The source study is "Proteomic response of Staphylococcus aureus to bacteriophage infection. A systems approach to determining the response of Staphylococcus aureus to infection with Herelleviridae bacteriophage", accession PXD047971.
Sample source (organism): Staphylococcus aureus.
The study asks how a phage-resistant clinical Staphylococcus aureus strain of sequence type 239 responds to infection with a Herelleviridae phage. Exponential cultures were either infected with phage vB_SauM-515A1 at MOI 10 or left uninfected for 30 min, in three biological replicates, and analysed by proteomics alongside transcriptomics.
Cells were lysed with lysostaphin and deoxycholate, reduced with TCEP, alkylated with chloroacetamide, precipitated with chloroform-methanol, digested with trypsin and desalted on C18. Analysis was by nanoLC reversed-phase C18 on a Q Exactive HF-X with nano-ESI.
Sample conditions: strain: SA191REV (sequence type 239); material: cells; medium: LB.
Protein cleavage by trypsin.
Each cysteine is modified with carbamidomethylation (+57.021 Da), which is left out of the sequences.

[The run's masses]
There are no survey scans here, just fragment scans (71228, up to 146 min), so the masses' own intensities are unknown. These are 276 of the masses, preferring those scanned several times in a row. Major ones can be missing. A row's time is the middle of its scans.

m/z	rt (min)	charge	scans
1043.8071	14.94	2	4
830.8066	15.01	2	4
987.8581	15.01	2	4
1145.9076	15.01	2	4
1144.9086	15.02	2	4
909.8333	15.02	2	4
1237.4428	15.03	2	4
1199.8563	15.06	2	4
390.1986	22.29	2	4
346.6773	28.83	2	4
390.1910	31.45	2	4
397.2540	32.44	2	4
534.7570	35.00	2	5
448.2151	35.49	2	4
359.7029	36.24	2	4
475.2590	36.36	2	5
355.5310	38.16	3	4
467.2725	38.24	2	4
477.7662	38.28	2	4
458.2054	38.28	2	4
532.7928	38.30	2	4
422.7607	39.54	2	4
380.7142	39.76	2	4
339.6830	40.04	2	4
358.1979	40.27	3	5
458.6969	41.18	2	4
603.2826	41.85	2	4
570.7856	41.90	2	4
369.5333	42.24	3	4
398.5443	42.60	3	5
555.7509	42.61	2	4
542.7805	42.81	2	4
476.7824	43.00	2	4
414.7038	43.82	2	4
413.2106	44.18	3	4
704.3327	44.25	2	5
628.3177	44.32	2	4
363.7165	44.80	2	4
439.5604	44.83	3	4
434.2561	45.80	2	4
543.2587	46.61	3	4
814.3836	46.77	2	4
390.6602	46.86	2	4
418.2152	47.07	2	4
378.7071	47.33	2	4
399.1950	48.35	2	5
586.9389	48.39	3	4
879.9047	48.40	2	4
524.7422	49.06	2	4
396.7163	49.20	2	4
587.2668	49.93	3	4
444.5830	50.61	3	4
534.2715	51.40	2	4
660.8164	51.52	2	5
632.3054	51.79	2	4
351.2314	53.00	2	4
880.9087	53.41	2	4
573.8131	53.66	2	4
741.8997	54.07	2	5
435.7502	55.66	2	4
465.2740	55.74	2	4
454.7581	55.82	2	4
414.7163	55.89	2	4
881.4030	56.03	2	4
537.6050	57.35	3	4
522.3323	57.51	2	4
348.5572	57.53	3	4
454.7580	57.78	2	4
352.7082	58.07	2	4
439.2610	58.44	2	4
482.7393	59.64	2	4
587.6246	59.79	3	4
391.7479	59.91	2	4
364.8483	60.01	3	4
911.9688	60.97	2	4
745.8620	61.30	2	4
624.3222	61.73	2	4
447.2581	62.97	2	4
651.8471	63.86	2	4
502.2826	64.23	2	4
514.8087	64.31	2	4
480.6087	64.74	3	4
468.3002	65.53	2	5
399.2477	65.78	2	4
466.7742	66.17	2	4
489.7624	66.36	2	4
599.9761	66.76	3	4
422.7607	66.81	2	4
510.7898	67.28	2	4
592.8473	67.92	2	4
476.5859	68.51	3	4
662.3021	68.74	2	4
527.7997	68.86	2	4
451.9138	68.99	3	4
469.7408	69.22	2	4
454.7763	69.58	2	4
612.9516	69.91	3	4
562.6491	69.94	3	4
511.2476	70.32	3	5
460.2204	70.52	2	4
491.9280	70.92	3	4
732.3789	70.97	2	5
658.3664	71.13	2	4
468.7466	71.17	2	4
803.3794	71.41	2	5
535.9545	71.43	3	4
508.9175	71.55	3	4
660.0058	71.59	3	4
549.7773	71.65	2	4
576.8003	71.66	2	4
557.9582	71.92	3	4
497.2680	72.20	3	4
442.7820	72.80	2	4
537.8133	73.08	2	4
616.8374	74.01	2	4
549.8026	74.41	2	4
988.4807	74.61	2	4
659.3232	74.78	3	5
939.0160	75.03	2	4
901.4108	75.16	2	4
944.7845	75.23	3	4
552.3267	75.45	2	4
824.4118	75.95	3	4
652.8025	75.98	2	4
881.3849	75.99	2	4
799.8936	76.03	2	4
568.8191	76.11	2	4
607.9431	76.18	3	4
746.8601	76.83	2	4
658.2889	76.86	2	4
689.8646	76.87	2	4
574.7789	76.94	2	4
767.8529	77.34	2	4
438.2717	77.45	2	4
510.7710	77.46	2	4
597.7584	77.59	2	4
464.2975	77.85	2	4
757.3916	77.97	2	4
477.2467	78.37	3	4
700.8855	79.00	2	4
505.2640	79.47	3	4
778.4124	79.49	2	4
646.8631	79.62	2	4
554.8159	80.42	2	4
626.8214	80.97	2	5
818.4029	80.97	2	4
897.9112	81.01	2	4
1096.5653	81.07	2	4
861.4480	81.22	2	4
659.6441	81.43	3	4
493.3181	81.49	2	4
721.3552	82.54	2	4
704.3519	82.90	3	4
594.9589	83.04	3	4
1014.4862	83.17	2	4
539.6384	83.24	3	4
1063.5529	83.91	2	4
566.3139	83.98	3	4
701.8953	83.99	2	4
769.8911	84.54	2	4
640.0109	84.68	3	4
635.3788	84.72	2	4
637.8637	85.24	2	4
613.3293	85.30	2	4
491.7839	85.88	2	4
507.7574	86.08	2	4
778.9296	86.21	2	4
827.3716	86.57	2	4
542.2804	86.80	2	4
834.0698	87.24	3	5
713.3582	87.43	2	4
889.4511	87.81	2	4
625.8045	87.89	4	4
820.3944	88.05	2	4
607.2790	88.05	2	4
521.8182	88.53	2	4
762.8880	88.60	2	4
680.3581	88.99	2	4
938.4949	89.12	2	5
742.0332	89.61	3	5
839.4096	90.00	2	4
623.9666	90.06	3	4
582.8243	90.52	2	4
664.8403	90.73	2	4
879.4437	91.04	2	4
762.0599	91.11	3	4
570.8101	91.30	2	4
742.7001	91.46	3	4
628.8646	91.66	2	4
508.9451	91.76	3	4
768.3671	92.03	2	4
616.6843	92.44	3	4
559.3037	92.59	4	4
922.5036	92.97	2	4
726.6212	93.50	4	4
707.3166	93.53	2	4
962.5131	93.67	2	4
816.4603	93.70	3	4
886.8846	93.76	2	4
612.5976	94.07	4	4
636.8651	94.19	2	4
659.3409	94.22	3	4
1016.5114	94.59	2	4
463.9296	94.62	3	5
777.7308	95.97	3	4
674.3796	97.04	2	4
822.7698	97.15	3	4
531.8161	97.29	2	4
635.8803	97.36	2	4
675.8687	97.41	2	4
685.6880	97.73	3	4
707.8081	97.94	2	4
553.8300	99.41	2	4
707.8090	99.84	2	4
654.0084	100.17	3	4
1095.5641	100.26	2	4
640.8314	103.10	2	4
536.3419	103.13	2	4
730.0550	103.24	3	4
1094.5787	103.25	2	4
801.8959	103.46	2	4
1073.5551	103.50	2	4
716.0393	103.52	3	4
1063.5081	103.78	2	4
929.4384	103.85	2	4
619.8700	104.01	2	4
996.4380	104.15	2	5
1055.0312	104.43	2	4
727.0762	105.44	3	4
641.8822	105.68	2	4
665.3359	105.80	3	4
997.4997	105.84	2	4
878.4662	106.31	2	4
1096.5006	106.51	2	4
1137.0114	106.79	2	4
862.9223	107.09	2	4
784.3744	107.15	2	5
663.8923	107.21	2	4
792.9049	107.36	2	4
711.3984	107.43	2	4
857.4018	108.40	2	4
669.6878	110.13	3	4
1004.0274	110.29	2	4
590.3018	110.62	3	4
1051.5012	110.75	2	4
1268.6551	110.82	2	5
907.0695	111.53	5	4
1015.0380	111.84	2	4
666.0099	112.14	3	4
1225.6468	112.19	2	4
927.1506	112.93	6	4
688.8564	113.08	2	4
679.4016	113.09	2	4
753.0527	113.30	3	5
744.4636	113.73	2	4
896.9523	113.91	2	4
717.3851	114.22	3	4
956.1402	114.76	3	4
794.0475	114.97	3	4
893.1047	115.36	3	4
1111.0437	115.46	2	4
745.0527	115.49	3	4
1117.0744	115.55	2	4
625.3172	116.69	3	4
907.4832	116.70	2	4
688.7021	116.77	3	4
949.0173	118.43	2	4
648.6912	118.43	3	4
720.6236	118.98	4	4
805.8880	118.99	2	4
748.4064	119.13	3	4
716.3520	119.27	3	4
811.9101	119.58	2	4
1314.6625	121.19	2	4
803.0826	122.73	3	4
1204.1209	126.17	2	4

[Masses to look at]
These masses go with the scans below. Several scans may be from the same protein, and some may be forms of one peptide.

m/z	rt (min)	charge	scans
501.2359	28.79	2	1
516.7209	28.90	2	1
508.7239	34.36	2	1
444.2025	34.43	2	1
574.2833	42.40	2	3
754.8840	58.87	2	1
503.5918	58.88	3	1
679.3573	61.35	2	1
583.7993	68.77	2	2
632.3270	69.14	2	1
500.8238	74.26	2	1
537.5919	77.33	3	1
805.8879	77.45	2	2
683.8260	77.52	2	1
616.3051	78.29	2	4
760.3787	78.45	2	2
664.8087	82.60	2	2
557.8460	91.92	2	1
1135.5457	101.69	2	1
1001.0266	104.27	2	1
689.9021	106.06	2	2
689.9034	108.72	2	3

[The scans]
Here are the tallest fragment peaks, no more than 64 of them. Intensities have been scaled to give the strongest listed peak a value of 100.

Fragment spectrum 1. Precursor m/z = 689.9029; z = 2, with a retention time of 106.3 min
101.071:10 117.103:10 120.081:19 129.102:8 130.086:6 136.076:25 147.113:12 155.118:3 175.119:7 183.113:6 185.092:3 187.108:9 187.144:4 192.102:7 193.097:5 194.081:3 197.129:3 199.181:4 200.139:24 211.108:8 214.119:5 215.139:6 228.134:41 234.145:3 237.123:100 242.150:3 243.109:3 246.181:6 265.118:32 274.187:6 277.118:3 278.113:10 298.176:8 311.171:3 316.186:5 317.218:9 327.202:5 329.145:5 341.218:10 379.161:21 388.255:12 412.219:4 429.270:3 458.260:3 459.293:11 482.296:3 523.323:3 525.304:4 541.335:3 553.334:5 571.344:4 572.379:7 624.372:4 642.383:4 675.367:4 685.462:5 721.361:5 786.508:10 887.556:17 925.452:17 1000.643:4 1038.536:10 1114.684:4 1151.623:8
Hits: {"TYNITTLLAAAVK": "confident"}
Protein: Probable malate:quinone oxidoreductase 2 (mqo2, P65424)
Ion assignments: {"y1-18": 129.102, "y1-17": 130.086, "imm. Y": 136.076, "y1": 147.113, "internal IT-28": 187.144, "internal IT-18": 197.129, "internal NI-28": 200.139, "internal AAA": 214.119, "internal IT": 215.139, "internal NI": 228.134, "a2": 237.123, "internal AAV": 242.150, "y2": 246.181, "b2": 265.118, "internal YN": 278.113, "internal ITT-18": 298.176, "internal ITT": 316.186, "y3": 317.218, "internal LAAA": 327.202, "b3": 379.161, "y4": 388.255, "internal ITTL": 429.270, "y5": 459.293, "y6": 572.379, "y7": 685.462, "y8": 786.508, "y9": 887.556, "y10": 1000.643, "y11": 1114.684}

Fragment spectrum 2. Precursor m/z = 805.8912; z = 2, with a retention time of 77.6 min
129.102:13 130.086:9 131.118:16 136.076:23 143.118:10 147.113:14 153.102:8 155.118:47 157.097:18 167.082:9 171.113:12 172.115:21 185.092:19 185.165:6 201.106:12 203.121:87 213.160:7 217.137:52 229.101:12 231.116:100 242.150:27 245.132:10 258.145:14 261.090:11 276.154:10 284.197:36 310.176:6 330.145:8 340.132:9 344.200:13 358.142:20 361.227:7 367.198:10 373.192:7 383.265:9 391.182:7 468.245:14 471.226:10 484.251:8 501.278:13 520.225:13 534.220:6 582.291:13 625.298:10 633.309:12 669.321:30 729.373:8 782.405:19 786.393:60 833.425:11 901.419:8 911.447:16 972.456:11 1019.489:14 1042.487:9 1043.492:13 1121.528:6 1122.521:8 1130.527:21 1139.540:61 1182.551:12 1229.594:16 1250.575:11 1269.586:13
Hits: {"MIPSYGESLIEDEK": "fairly confident"}
Protein: Probable malate:quinone oxidoreductase 2 (mqo2, P65424)
Ion assignments: {"y1-18": 129.102, "y1-17": 130.086, "imm. Y": 136.076, "y1": 147.113, "a2": 217.137, "b2": 245.132, "y2-18": 258.145, "y2": 276.154, "y3": 391.182, "y4": 520.225, "y5": 633.309, "y6-17": 729.373, "y7": 833.425, "y9": 1019.489, "y10": 1182.551, "y11": 1269.586}

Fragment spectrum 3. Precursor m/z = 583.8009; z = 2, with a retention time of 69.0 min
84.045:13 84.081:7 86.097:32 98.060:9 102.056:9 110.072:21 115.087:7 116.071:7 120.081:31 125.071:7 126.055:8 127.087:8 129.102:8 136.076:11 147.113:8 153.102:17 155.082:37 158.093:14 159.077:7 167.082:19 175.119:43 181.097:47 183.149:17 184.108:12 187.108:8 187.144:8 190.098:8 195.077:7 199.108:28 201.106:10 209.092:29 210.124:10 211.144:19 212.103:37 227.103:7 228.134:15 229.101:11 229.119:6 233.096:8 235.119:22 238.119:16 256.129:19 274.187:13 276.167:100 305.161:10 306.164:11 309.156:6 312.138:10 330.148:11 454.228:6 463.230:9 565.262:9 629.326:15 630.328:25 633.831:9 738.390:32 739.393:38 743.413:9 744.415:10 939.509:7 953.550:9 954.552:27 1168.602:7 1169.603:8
Hits: {"PMTVPHLDTR": "confident"}
Protein: Probable malate:quinone oxidoreductase 2 (mqo2, P65424)
Ion assignments: {"imm. L/I": 86.097, "imm. H": 110.072, "y1-17": 158.093, "y1": 175.119, "a2": 201.106, "b2": 229.101, "y2": 276.167, "b3-18": 312.138, "b3": 330.148, "internal PHLD": 463.230, "y6": 738.390}

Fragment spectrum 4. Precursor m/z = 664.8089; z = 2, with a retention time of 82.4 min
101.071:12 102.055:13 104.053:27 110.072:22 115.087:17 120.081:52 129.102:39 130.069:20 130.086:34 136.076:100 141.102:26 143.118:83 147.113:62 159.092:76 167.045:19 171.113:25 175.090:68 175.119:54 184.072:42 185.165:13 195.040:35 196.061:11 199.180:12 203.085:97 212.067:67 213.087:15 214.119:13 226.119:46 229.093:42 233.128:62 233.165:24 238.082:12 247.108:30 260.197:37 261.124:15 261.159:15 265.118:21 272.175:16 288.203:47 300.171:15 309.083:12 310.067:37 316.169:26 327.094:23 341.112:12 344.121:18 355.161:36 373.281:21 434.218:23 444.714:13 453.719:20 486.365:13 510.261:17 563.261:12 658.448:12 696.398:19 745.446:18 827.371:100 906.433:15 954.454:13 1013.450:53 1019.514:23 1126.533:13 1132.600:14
Hits: {"MALWYTEMQR": "confident"}
Protein: Adenylosuccinate lyase (purB, Q99SX9)
Ion assignments: {"imm. Q": 101.071, "imm. E": 102.055, "imm. M": 104.053, "imm. Y": 136.076, "imm. W": 159.092, "a2": 175.090, "y1": 175.119, "b2": 203.085, "b3": 316.169, "y3": 434.218, "y4": 563.261, "y6": 827.371, "y7": 1013.450, "y8": 1126.533}
Another precursor seems to contribute: NNDPYPQELEHTALLIK, 3+, precursor 665.68. Ions: y1 147.113, b2 229.093, y2 260.197, b3 344.121, y3 373.281, y4 486.365, y6 658.448

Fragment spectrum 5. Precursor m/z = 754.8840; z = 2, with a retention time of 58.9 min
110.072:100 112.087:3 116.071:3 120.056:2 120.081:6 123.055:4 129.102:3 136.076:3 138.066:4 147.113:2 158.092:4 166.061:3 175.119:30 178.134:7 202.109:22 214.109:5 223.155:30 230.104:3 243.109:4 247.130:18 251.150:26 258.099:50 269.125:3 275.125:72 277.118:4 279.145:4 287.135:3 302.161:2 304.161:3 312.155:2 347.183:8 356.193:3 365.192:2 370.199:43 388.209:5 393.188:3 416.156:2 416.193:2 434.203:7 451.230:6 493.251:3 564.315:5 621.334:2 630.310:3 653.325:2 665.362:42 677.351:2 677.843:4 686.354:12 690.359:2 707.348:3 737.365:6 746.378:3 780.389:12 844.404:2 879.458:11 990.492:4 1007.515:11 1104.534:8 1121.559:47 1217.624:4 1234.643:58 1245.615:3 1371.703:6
Hits: {"HHLNQVDTIFER": "confident"}
Protein: Adenylosuccinate lyase (purB, Q99SX9)
Ion assignments: {"imm. H": 110.072, "imm. R-17": 112.087, "imm. F": 120.081, "y1-17": 158.092, "y1": 175.119, "internal HL-28": 223.155, "internal NQ": 243.109, "a2": 247.130, "internal HL": 251.150, "b2": 275.125, "internal FE": 277.118, "y2-17": 287.135, "y2": 304.161, "internal LNQ": 356.193, "b6^2+": 365.192, "b3-18": 370.199, "b3": 388.209, "y3-17": 434.203, "y3": 451.230, "internal HLNQ": 493.251, "y4": 564.315, "b5": 630.310, "y5": 665.362, "y11-18^2+": 677.351, "y11-17^2+": 677.843, "y11^2+": 686.354, "y6": 780.389, "b7": 844.404, "y7": 879.458, "y8-17": 990.492, "y8": 1007.515, "y9-17": 1104.534, "y9": 1121.559, "y10-17": 1217.624, "y10": 1234.643, "y11": 1371.703}

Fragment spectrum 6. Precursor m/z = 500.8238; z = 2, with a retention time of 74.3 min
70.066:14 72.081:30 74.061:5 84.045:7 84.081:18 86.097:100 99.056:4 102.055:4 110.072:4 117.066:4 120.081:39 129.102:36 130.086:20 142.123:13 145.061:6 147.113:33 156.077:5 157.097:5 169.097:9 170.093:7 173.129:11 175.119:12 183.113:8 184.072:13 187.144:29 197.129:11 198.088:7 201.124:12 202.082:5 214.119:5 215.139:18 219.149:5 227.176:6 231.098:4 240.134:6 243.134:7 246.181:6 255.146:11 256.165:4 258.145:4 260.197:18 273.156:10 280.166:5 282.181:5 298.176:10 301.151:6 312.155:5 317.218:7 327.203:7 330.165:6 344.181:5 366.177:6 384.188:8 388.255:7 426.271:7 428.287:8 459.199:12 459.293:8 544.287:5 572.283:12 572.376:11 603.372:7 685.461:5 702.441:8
Against scan 1, this peptide measures about 378.16 Da lighter. The peaks in common include scan 1's y1, y2, y3, y4, y5, y6 and y7.
Hits: {"ITTLLAAAVK": "confident"}
Protein: Probable malate:quinone oxidoreductase 2 (mqo2, P65424)
Ion assignments: {"imm. V": 72.081, "imm. T": 74.061, "imm. K-17": 84.081, "imm. L/I": 86.097, "y1-18": 129.102, "y1-17": 130.086, "y1": 147.113, "a2": 187.144, "b2-18": 197.129, "internal AAA": 214.119, "b2": 215.139, "internal LL": 227.176, "y2": 246.181, "internal LAA": 256.165, "b3-18": 298.176, "y3": 317.218, "internal LAAA": 327.203, "y4": 388.255, "y5": 459.293, "y6": 572.376, "y7": 685.461}

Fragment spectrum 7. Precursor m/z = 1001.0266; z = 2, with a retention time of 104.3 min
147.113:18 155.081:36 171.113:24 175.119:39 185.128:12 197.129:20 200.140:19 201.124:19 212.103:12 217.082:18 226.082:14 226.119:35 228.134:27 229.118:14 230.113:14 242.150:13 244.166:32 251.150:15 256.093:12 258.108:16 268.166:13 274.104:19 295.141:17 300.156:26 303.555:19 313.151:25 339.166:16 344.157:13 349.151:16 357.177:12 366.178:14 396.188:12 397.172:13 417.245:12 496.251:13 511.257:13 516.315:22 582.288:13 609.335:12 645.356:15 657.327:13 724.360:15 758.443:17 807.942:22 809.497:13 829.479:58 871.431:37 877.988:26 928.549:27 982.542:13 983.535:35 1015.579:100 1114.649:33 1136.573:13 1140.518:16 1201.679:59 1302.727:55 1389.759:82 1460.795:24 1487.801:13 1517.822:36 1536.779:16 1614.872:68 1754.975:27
Hits: {"LGESPGASTSVSVALEVLER": "confident"}
Protein: Probable malate:quinone oxidoreductase 2 (mqo2, P65424)
Ion assignments: {"internal PG": 155.081, "b2": 171.113, "y1": 175.119, "internal AL": 185.128, "internal EV-28": 201.124, "internal ES": 217.082, "internal PGA": 226.119, "internal EV": 229.118, "internal GES-18": 256.093, "internal GES": 274.104, "b3": 300.156, "internal SPGA": 313.151, "y3": 417.245, "y4": 516.315, "y5": 645.356, "y6": 758.443, "y16^2+": 807.942, "y7": 829.479, "y8": 928.549, "y9": 1015.579, "y10": 1114.649, "y11": 1201.679, "y12": 1302.727, "y13": 1389.759, "y14": 1460.795, "y15": 1517.822, "y16": 1614.872}

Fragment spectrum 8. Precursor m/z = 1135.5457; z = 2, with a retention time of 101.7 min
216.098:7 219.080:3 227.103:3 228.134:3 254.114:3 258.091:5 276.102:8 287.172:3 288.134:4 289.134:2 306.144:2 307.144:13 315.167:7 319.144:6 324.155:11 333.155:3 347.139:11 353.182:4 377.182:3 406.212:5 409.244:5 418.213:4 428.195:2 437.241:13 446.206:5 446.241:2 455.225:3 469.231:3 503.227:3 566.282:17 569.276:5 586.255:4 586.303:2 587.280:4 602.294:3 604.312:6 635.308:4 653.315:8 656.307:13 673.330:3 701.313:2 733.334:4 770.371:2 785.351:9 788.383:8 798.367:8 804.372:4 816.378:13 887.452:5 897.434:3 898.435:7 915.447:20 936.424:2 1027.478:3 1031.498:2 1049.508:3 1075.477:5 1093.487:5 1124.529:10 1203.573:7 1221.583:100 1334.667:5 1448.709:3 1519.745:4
Hits: {"MSGAVGTFANIPPEIESYVCK": "confident"}
Protein: Adenylosuccinate lyase (purB, Q99SX9)
Ion assignments: {"internal SGA": 216.098, "b2": 219.080, "internal PE": 227.103, "internal NI": 228.134, "b3-18": 258.091, "b3": 276.102, "internal GTF-18": 288.134, "y2-18": 289.134, "internal GTF": 306.144, "y2": 307.144, "internal SGAV": 315.167, "a4": 319.144, "internal PPE": 324.155, "internal FAN": 333.155, "b4": 347.139, "internal GTFA": 377.182, "y3": 406.212, "a5": 418.213, "b5-18": 428.195, "internal IPPE": 437.241, "b5": 446.206, "internal FANI": 446.241, "internal PEIE": 469.231, "b6": 503.227, "internal PPEIE": 566.282, "y4": 569.276, "y10-18^2+": 602.294, "internal PPEIES": 653.315, "y5": 656.307, "b8-18": 733.334, "y6": 785.351, "b9-18": 804.372, "y7": 898.435, "b10": 936.424, "y8": 1027.478, "b11-18": 1031.498, "b11": 1049.508, "y9": 1124.529, "y10-18": 1203.573, "y10": 1221.583, "y11": 1334.667, "y12": 1448.709, "y13": 1519.745}

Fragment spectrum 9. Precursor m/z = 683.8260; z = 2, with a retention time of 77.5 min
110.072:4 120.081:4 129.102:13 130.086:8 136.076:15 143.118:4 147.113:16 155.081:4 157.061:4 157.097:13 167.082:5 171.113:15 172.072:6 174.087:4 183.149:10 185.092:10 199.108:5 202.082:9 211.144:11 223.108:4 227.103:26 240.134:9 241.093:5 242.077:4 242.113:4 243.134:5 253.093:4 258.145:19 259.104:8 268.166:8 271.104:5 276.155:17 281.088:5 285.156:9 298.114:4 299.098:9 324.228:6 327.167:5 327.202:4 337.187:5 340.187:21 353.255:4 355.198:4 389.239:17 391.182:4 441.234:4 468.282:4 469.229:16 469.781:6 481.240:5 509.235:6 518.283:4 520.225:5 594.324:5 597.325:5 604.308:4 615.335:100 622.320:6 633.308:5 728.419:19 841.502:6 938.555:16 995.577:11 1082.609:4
Against scan 2, the neutral mass is about 244.13 Da lighter. Recurring here: scan 2's y1, y2, y3, y4 and y5.
Hits: {"PSYGESLIEDEK": "confident"}
Protein: Probable malate:quinone oxidoreductase 2 (mqo2, P65424)
Ion assignments: {"y1-18": 129.102, "y1-17": 130.086, "imm. Y": 136.076, "y1": 147.113, "a2": 157.097, "b2-18": 167.082, "b2": 185.092, "y2-18": 258.145, "y2": 276.155, "y3": 391.182, "y4": 520.225, "y5": 633.308}

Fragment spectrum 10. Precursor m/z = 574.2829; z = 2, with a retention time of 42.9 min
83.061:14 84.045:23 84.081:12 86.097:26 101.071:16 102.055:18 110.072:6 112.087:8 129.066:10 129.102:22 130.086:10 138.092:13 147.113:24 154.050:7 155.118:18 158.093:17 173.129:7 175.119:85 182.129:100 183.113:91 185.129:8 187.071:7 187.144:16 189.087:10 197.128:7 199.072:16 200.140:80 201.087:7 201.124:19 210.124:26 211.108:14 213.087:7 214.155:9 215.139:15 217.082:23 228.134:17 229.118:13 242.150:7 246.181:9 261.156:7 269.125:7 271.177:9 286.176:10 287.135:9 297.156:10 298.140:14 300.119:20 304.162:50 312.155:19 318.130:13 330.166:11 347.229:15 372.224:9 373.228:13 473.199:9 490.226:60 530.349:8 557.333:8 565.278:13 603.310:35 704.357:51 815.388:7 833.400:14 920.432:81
Hits: {"QVSETLGEER": "confident"}
Protein: Adenylosuccinate lyase (purB, Q99SX9)
Ion assignments: {"imm. E-18": 84.045, "imm. L/I": 86.097, "a1": 101.071, "imm. E": 102.055, "imm. R-17": 112.087, "y1-17": 158.093, "y1": 175.119, "internal GE": 187.071, "internal TL-28": 187.144, "internal SE-28": 189.087, "internal TL-18": 197.128, "internal SE-18": 199.072, "a2": 200.140, "b2-18": 210.124, "b2-17": 211.108, "internal TL": 215.139, "internal SE": 217.082, "b2": 228.134, "y2-17": 287.135, "b3-18": 297.156, "b3-17": 298.140, "internal SET-18": 300.119, "y2": 304.162, "internal SET": 318.130, "y4-17": 473.199, "y4": 490.226, "prec-18^2+": 565.278, "y5": 603.310, "y6": 704.357, "y7-18": 815.388, "y7": 833.400, "y8": 920.432}

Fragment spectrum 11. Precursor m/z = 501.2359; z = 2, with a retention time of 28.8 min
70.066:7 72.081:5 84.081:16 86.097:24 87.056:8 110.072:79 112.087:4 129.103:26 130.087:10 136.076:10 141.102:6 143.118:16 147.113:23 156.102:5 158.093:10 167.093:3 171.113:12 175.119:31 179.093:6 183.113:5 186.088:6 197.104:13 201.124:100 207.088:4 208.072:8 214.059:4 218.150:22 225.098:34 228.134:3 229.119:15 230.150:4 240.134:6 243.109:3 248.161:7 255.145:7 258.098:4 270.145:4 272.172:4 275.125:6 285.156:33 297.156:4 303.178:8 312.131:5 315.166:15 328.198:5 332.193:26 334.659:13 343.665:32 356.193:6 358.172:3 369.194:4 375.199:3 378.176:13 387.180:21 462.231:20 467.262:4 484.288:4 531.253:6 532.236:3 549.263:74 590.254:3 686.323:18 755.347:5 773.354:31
Hits: {"DISHSSAER": "confident"}
Protein: Adenylosuccinate lyase (purB, Q99SX9)
Ion assignments: {"imm. L/I": 86.097, "imm. H": 110.072, "imm. R-17": 112.087, "y1-17": 158.093, "y1": 175.119, "internal SH-28": 197.104, "a2": 201.124, "internal SH-18": 207.088, "internal SH": 225.098, "b2": 229.119, "internal SHS": 312.131, "y6-18^2+": 334.659, "y6^2+": 343.665, "y3-17": 358.172, "y3": 375.199, "y7-18^2+": 378.176, "y7^2+": 387.180, "y4": 462.231, "y5-18": 531.253, "y5-17": 532.236, "y5": 549.263, "y6": 686.323, "y7-18": 755.347, "y7": 773.354}

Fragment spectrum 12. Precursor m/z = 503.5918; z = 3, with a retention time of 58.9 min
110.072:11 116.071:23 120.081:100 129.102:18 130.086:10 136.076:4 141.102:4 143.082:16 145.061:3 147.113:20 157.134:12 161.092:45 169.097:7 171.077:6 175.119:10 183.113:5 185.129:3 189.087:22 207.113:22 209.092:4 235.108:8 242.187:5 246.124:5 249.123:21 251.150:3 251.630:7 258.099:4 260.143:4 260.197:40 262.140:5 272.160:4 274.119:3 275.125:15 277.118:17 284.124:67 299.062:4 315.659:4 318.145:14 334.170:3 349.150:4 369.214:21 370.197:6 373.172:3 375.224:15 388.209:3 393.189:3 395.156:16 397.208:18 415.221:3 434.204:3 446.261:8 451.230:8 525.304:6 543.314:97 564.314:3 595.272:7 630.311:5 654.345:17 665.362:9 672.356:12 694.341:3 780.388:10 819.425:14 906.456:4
Same neutral mass as scan 5, in a different charge state and at about the same time. Recurring here: that scan's b2, b3, b5, y1, y3, y4, y5 and y6.
Hits: {"HHLNQVDTIFER": "confident"}
Protein: Adenylosuccinate lyase (purB, Q99SX9)
Ion assignments: {"imm. H": 110.072, "imm. F": 120.081, "y1": 175.119, "b4^2+": 251.630, "b2": 275.125, "b5^2+": 315.659, "b3-18": 370.197, "b3": 388.209, "y3-17": 434.204, "y3": 451.230, "y4": 564.314, "b5": 630.311, "y5": 665.362, "y6": 780.388}
Another precursor seems to contribute: TSFEPADLK, 2+, precursor 504.26. Ions: y1 147.113, b2 189.087, y2 260.197, y3 375.224, y4 446.261, y5 543.314, y6 672.356, y7 819.425, y8 906.456

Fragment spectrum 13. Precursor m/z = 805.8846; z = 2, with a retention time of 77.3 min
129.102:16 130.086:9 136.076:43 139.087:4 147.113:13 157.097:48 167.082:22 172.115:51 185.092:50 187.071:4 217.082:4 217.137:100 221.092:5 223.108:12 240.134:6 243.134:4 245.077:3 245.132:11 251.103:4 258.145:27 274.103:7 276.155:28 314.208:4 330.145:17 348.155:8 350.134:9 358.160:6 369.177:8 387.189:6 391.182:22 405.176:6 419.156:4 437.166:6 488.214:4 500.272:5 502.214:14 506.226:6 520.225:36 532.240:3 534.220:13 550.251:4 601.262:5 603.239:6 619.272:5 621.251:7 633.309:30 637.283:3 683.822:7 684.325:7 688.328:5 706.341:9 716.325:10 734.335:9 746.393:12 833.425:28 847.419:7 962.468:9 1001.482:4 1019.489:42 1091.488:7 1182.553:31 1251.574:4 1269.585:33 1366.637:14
Same precursor as scan 2 and at about the same time. Shared peaks include scan 2's y2, y3, y4, y5, y7, y9, y10 and y11.
Hits: {"MIPSYGESLIEDEK": "confident"}
Protein: Probable malate:quinone oxidoreductase 2 (mqo2, P65424)
Ion assignments: {"y1-18": 129.102, "y1-17": 130.086, "imm. Y": 136.076, "y1": 147.113, "internal PS-28": 157.097, "internal PS-18": 167.082, "internal PS": 185.092, "internal GE": 187.071, "internal ES": 217.082, "a2": 217.137, "internal YG": 221.092, "internal SY-28": 223.108, "internal IE": 243.134, "internal ED": 245.077, "b2": 245.132, "internal SY": 251.103, "y2-18": 258.145, "internal GES": 274.103, "y2": 276.155, "internal SLI": 314.208, "internal PSY-18": 330.145, "internal PSY": 348.155, "internal YGE": 350.134, "internal IED": 358.160, "internal GESL": 387.189, "y3": 391.182, "internal PSYG": 405.176, "internal SYGE": 437.166, "y4-18": 502.214, "y4": 520.225, "internal PSYGE": 534.220, "internal PSYGES": 621.251, "y5": 633.309, "y12^2+": 683.822, "y12^2+ M+1": 684.325, "y6": 746.393, "y7": 833.425, "y8": 962.468, "y9-18": 1001.482, "y9": 1019.489, "y10": 1182.553, "y11-18": 1251.574, "y11": 1269.585, "y12": 1366.637}

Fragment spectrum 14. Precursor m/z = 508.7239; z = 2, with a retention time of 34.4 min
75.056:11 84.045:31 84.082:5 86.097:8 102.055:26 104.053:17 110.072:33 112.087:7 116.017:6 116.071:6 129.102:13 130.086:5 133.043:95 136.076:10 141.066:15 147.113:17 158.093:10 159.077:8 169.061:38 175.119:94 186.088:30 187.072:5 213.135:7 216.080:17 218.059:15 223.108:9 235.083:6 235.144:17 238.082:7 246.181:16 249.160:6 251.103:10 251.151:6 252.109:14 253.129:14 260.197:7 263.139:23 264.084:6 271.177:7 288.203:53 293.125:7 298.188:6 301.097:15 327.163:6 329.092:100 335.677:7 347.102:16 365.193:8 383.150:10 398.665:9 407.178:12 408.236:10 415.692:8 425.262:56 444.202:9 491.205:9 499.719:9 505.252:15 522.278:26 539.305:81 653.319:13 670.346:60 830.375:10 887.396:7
Hits: {"EGCMNHLR": "confident"}
Protein: Probable malate:quinone oxidoreductase 2 (mqo2, P65424)
Ion assignments: {"imm. E-18": 84.045, "imm. L/I": 86.097, "a1": 102.055, "imm. M": 104.053, "imm. H": 110.072, "imm. R-17": 112.087, "imm. C(cam)": 133.043, "y1-17": 158.093, "a2": 159.077, "b2-18": 169.061, "y1": 175.119, "b2": 187.072, "internal GC": 218.059, "internal HL": 251.151, "internal NH": 252.109, "y2-17": 271.177, "y2": 288.203, "y5-17^2+": 327.163, "b3-18": 329.092, "y5^2+": 335.677, "b3": 347.102, "internal NHL": 365.193, "internal MNH": 383.150, "y6-17^2+": 407.178, "y3-17": 408.236, "y6^2+": 415.692, "y3": 425.262, "y7^2+": 444.202, "prec-18^2+": 499.719, "y4-17": 522.278, "y4": 539.305, "y5-17": 653.319, "y5": 670.346, "y6": 830.375, "y7": 887.396}

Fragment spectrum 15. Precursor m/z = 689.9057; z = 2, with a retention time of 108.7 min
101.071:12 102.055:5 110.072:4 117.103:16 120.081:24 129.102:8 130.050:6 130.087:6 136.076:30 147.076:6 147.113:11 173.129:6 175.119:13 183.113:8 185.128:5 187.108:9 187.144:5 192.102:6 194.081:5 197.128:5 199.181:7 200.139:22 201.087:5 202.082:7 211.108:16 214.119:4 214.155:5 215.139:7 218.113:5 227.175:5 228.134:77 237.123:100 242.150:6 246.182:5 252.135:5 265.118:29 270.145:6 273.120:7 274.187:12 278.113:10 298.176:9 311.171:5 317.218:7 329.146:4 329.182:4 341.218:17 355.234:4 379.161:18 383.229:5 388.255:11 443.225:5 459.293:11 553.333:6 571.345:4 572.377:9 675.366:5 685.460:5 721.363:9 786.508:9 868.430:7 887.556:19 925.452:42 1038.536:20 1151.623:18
Same precursor as scan 1, but 2 min later. The peaks in common include that scan's y2, y3, y4, y5, y6, y7, y8 and y9.
Hits: {"TYNITTLLAAAVK": "fairly confident"}
Protein: Probable malate:quinone oxidoreductase 2 (mqo2, P65424)
Ion assignments: {"y1-18": 129.102, "y1-17": 130.087, "imm. Y": 136.076, "y1": 147.113, "internal AAA": 214.119, "a2": 237.123, "internal AAV": 242.150, "y2": 246.182, "b2": 265.118, "internal NIT-18": 311.171, "y3": 317.218, "internal NIT": 329.182, "b3": 379.161, "y4": 388.255, "y5": 459.293, "y6": 572.377, "y7": 685.460, "y8": 786.508, "y9": 887.556}

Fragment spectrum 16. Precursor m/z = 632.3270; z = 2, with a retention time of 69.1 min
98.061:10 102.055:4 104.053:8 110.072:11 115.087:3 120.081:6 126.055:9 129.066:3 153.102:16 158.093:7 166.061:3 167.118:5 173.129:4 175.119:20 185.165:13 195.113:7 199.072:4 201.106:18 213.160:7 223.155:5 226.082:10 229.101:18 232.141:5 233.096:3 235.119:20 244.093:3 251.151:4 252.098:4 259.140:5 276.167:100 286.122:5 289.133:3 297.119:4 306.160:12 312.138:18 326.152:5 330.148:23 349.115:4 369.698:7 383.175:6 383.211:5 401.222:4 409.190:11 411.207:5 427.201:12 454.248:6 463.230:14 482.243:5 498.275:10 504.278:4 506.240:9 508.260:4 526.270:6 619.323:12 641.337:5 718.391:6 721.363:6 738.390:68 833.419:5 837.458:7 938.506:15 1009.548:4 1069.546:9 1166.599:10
Relative to scan 3, the neutral mass is about 97.05 Da heavier. Shared peaks include that scan's y1, y2 and y6. Moved by the same mass: that scan's b2 to 326.152 (b3 here), b3 to 427.201 (b4 here).
Hits: {"PPMTVPHLDTR": "confident"}
Protein: Probable malate:quinone oxidoreductase 2 (mqo2, P65424)
Ion assignments: {"imm. M": 104.053, "imm. H": 110.072, "y1-17": 158.093, "a2": 167.118, "y1": 175.119, "b2": 195.113, "internal PM-28": 201.106, "internal HL-28": 223.155, "internal PM": 229.101, "internal MT": 233.096, "internal PH": 235.119, "internal HL": 251.151, "y2-17": 259.140, "y2": 276.167, "internal PMT-18": 312.138, "b3": 326.152, "internal PMT": 330.148, "y6^2+": 369.698, "b4-18": 409.190, "b4": 427.201, "internal PHLD": 463.230, "a5": 498.275, "y4": 504.278, "b5-18": 508.260, "b5": 526.270, "y5": 641.337, "y6-17": 721.363, "y6": 738.390, "y7": 837.458, "y8": 938.506, "y9": 1069.546, "y10": 1166.599}

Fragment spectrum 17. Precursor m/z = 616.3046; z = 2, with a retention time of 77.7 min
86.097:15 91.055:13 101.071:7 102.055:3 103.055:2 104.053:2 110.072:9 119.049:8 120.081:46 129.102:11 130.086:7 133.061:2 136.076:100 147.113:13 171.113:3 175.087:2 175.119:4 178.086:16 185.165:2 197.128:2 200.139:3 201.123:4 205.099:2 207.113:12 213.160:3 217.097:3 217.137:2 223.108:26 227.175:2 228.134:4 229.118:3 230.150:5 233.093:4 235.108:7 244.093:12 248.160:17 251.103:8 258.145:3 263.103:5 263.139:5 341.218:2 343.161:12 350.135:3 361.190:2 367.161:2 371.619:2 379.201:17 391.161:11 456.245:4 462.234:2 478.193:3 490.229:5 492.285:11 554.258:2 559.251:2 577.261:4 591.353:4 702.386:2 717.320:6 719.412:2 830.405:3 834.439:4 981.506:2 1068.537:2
Hits: {"YSFDQVIMTK": "confident"}
Protein: Probable malate:quinone oxidoreductase 2 (mqo2, P65424)
Ion assignments: {"imm. L/I": 86.097, "imm. Q": 101.071, "imm. M": 104.053, "imm. F": 120.081, "y1-18": 129.102, "y1-17": 130.086, "imm. Y": 136.076, "y1": 147.113, "internal VI-28": 185.165, "internal QV-28": 200.139, "internal SF-28": 207.113, "internal VI": 213.160, "internal SF-18": 217.097, "a2": 223.108, "internal QV": 228.134, "y2-18": 230.150, "b2-18": 233.093, "internal SF": 235.108, "internal DQ": 244.093, "y2": 248.160, "b2": 251.103, "internal FD": 263.103, "internal QVI": 341.218, "internal DQV": 343.161, "internal SFD": 350.135, "y3-18": 361.190, "y3": 379.201, "internal FDQ": 391.161, "internal DQVI": 456.245, "internal SFDQ": 478.193, "internal FDQV": 490.229, "y4": 492.285, "y5": 591.353, "y6-17": 702.386, "y6": 719.412, "y7": 834.439, "y8": 981.506, "y9": 1068.537}

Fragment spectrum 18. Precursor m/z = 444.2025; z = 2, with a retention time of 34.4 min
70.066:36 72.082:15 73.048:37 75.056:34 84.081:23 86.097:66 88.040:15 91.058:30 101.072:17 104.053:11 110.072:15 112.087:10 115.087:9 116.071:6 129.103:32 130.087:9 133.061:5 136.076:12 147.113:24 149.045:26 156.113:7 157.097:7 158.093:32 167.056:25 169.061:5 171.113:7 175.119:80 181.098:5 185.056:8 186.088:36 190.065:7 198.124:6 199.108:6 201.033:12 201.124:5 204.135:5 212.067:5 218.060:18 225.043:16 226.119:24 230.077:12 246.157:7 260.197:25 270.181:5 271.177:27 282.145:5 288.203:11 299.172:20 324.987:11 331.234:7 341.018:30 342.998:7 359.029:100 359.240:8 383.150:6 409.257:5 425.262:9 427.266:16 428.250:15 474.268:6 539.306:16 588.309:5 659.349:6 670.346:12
Compared with scan 14, the neutral mass is about 129.04 Da lighter. The peaks in common include that scan's y1, y2, y3, y4 and y5. Shifted by that mass: that scan's b3 to 218.060 (b2 here).
Hits: {"GCMNHLR": "confident"}
Protein: Probable malate:quinone oxidoreductase 2 (mqo2, P65424)
Ion assignments: {"imm. L/I": 86.097, "imm. M": 104.053, "imm. H": 110.072, "imm. R-17": 112.087, "y1-17": 158.093, "y1": 175.119, "a2": 190.065, "b2": 218.060, "y2-17": 271.177, "y2": 288.203, "internal MNH": 383.150, "y3": 425.262, "y4": 539.306, "y5": 670.346}

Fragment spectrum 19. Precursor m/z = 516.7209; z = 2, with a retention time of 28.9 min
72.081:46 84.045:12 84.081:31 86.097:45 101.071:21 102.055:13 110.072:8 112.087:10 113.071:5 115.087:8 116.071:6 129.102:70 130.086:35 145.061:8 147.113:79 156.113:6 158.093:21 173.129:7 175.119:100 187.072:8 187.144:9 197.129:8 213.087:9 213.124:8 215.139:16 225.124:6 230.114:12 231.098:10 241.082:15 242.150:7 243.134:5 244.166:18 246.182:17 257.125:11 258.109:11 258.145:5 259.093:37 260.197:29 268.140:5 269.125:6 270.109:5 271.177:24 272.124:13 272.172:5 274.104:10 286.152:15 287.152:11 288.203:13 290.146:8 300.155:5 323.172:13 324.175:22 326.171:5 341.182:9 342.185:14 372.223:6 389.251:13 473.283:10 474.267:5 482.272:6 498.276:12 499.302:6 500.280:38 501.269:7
Against scan 14, this peptide measures about 15.99 Da heavier. The peaks in common include scan 14's b2, y1 and y2.
Hits: {"EGCM(ox)NHLR": "fairly confident"}
Protein: Probable malate:quinone oxidoreductase 2 (mqo2, P65424)
Ion assignments: {"imm. E-18": 84.045, "imm. L/I": 86.097, "a1": 102.055, "imm. H": 110.072, "imm. R-17": 112.087, "y1-17": 158.093, "y1": 175.119, "b2": 187.072, "y2-17": 271.177, "y2": 288.203}

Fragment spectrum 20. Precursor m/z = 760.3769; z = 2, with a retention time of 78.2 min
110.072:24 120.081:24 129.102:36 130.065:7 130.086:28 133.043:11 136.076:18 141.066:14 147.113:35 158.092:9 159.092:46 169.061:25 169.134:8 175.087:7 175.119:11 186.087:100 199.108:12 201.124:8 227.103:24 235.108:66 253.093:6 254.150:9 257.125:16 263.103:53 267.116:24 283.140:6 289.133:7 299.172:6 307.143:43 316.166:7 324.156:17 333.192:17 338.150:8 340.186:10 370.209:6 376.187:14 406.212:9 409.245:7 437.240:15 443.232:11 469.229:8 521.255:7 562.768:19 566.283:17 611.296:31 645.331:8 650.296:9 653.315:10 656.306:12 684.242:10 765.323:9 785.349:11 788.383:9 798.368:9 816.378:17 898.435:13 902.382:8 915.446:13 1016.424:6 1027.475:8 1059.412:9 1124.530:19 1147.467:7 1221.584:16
Against scan 8, this peptide measures about 750.34 Da lighter. Recurring here: scan 8's y2, y3, y5, y6, y7, y8, y9 and y10. Shifted by that mass: scan 8's b10 to 186.087 (b2 here), b11 to 299.172 (b3 here).
Hits: {"ANIPPEIESYVCK": "confident"}
Protein: Adenylosuccinate lyase (purB, Q99SX9)
Ion assignments: {"y1-18": 129.102, "y1-17": 130.086, "imm. C(cam)": 133.043, "imm. Y": 136.076, "y1": 147.113, "a2": 158.092, "b2-17": 169.061, "b2": 186.087, "y2-18": 289.133, "b3": 299.172, "y2": 307.143, "internal PPE": 324.156, "internal PEI": 340.186, "y3": 406.212, "internal IPPE": 437.240, "internal PEIE": 469.229, "y9^2+": 562.768, "internal PPEIE": 566.283, "y10^2+": 611.296, "internal PPEIES": 653.315, "y5": 656.306, "y6": 785.349, "y7": 898.435, "y8": 1027.475, "y9": 1124.530, "y10": 1221.584}

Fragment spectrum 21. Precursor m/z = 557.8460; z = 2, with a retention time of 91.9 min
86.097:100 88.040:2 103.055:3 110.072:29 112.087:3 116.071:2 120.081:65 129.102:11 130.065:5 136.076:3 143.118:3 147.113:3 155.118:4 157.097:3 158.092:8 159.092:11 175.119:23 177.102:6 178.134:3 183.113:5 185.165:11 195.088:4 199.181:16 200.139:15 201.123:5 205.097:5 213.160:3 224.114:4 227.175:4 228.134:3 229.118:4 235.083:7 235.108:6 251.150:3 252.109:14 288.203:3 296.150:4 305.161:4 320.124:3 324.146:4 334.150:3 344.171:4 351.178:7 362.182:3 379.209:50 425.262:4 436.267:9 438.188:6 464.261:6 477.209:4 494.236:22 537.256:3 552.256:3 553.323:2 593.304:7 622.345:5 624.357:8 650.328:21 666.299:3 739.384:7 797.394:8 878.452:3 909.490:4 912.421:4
Hits: unassigned

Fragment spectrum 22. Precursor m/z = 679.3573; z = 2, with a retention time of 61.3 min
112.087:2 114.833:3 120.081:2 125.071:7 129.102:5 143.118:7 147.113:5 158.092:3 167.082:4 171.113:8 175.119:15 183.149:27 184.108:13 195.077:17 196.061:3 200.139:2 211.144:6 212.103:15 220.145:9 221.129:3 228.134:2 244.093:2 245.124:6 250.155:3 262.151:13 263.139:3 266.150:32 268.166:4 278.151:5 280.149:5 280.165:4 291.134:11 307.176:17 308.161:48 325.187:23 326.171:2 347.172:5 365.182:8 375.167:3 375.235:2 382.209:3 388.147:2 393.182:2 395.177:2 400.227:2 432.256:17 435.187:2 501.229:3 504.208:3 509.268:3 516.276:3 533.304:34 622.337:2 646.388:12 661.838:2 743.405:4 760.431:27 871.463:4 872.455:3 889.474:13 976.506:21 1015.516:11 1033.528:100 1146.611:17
Hits: {"NPIGSENITGISR": "confident"}
Protein: Adenylosuccinate lyase (purB, Q99SX9)
Ion assignments: {"imm. R-17": 112.087, "internal IG-28": 143.118, "y1-17": 158.092, "internal IG": 171.113, "y1": 175.119, "internal PI-28": 183.149, "a2": 184.108, "b2-17": 195.077, "internal NI-28": 200.139, "internal PI": 211.144, "b2": 212.103, "internal NI": 228.134, "internal EN": 244.093, "y2-17": 245.124, "y2": 262.151, "internal PIG": 268.166, "b3-18": 307.176, "b3-17": 308.161, "b3": 325.187, "b4-17": 365.182, "y3": 375.235, "b4": 382.209, "internal GSEN": 388.147, "y4": 432.256, "y5-17": 516.276, "y5": 533.304, "y12^2+": 622.337, "y6": 646.388, "y7-17": 743.405, "y7": 760.431, "y8-18": 871.463, "y8-17": 872.455, "y8": 889.474, "y9": 976.506, "y10-18": 1015.516, "y10": 1033.528, "y11": 1146.611}

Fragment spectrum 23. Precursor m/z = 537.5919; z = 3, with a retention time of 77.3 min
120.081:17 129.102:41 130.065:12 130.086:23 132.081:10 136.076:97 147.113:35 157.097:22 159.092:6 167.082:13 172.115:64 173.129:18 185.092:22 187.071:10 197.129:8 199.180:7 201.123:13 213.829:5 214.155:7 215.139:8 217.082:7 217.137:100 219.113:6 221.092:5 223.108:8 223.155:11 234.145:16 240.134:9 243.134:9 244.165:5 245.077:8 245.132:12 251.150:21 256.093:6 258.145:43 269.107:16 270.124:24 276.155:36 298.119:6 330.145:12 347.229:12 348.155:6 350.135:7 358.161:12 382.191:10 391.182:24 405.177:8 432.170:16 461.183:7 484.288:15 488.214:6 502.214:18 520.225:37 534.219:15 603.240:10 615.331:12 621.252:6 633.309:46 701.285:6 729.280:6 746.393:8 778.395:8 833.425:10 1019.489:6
The same neutral mass as scan 13, at another charge and at about the same time. Shared peaks include that scan's y1, y2, y3, y4, y5, y6, y7 and y9.
Hits: {"MIPSYGESLIEDEK": "confident"}
Protein: Probable malate:quinone oxidoreductase 2 (mqo2, P65424)
Ion assignments: {"y1-18": 129.102, "y1-17": 130.086, "imm. Y": 136.076, "y1": 147.113, "internal PS-28": 157.097, "internal PS-18": 167.082, "internal SL-28": 173.129, "internal PS": 185.092, "internal GE": 187.071, "internal SL": 201.123, "internal IE-28": 215.139, "internal ES": 217.082, "a2": 217.137, "internal YG": 221.092, "internal IE": 243.134, "internal ED": 245.077, "b2": 245.132, "y2-18": 258.145, "y2": 276.155, "internal PSY-18": 330.145, "internal PSY": 348.155, "internal YGE": 350.135, "internal IED": 358.161, "y3": 391.182, "internal PSYG": 405.177, "y4-18": 502.214, "y4": 520.225, "internal PSYGE": 534.219, "internal PSYGES": 621.252, "y5": 633.309, "y6": 746.393, "y7": 833.425, "y9": 1019.489}

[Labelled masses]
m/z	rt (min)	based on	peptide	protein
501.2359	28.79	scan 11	DISHSSAER	purB
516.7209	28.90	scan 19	EGCM(ox)NHLR	mqo2
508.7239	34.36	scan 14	EGCMNHLR	mqo2
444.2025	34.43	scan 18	GCMNHLR	mqo2
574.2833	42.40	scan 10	QVSETLGEER	purB
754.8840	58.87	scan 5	HHLNQVDTIFER	purB
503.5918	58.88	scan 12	HHLNQVDTIFER	purB
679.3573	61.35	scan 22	NPIGSENITGISR	purB
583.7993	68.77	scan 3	PMTVPHLDTR	mqo2
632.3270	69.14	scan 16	PPMTVPHLDTR	mqo2
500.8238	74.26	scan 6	ITTLLAAAVK	mqo2
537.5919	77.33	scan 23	MIPSYGESLIEDEK	mqo2
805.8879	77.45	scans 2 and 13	MIPSYGESLIEDEK	mqo2
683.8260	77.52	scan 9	PSYGESLIEDEK	mqo2
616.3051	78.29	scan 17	YSFDQVIMTK	mqo2
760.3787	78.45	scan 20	ANIPPEIESYVCK	purB
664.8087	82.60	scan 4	MALWYTEMQR	purB
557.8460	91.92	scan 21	no label	-
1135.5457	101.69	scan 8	MSGAVGTFANIPPEIESYVCK	purB
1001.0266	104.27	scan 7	LGESPGASTSVSVALEVLER	mqo2
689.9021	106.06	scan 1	TYNITTLLAAAVK	mqo2
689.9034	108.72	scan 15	TYNITTLLAAAVK	mqo2

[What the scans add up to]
- Scans 1, 2, 3, 6, 7, 9, 13, 14, 15, 16, 17, 18, 19 and 23: 10 peptides of Probable malate:quinone oxidoreductase 2 (mqo2, P65424). These scans cover residues 297-307, 342-354, 361-378, 430-449 and 465-478 of its 498 residues.
- Scans 4, 5, 8, 10, 11, 12, 20 and 22: 7 peptides of Adenylosuccinate lyase (purB, Q99SX9). These scans cover residues 76-85, 154-163, 180-200, 270-282, 302-310 and 416-427 of its 431 residues.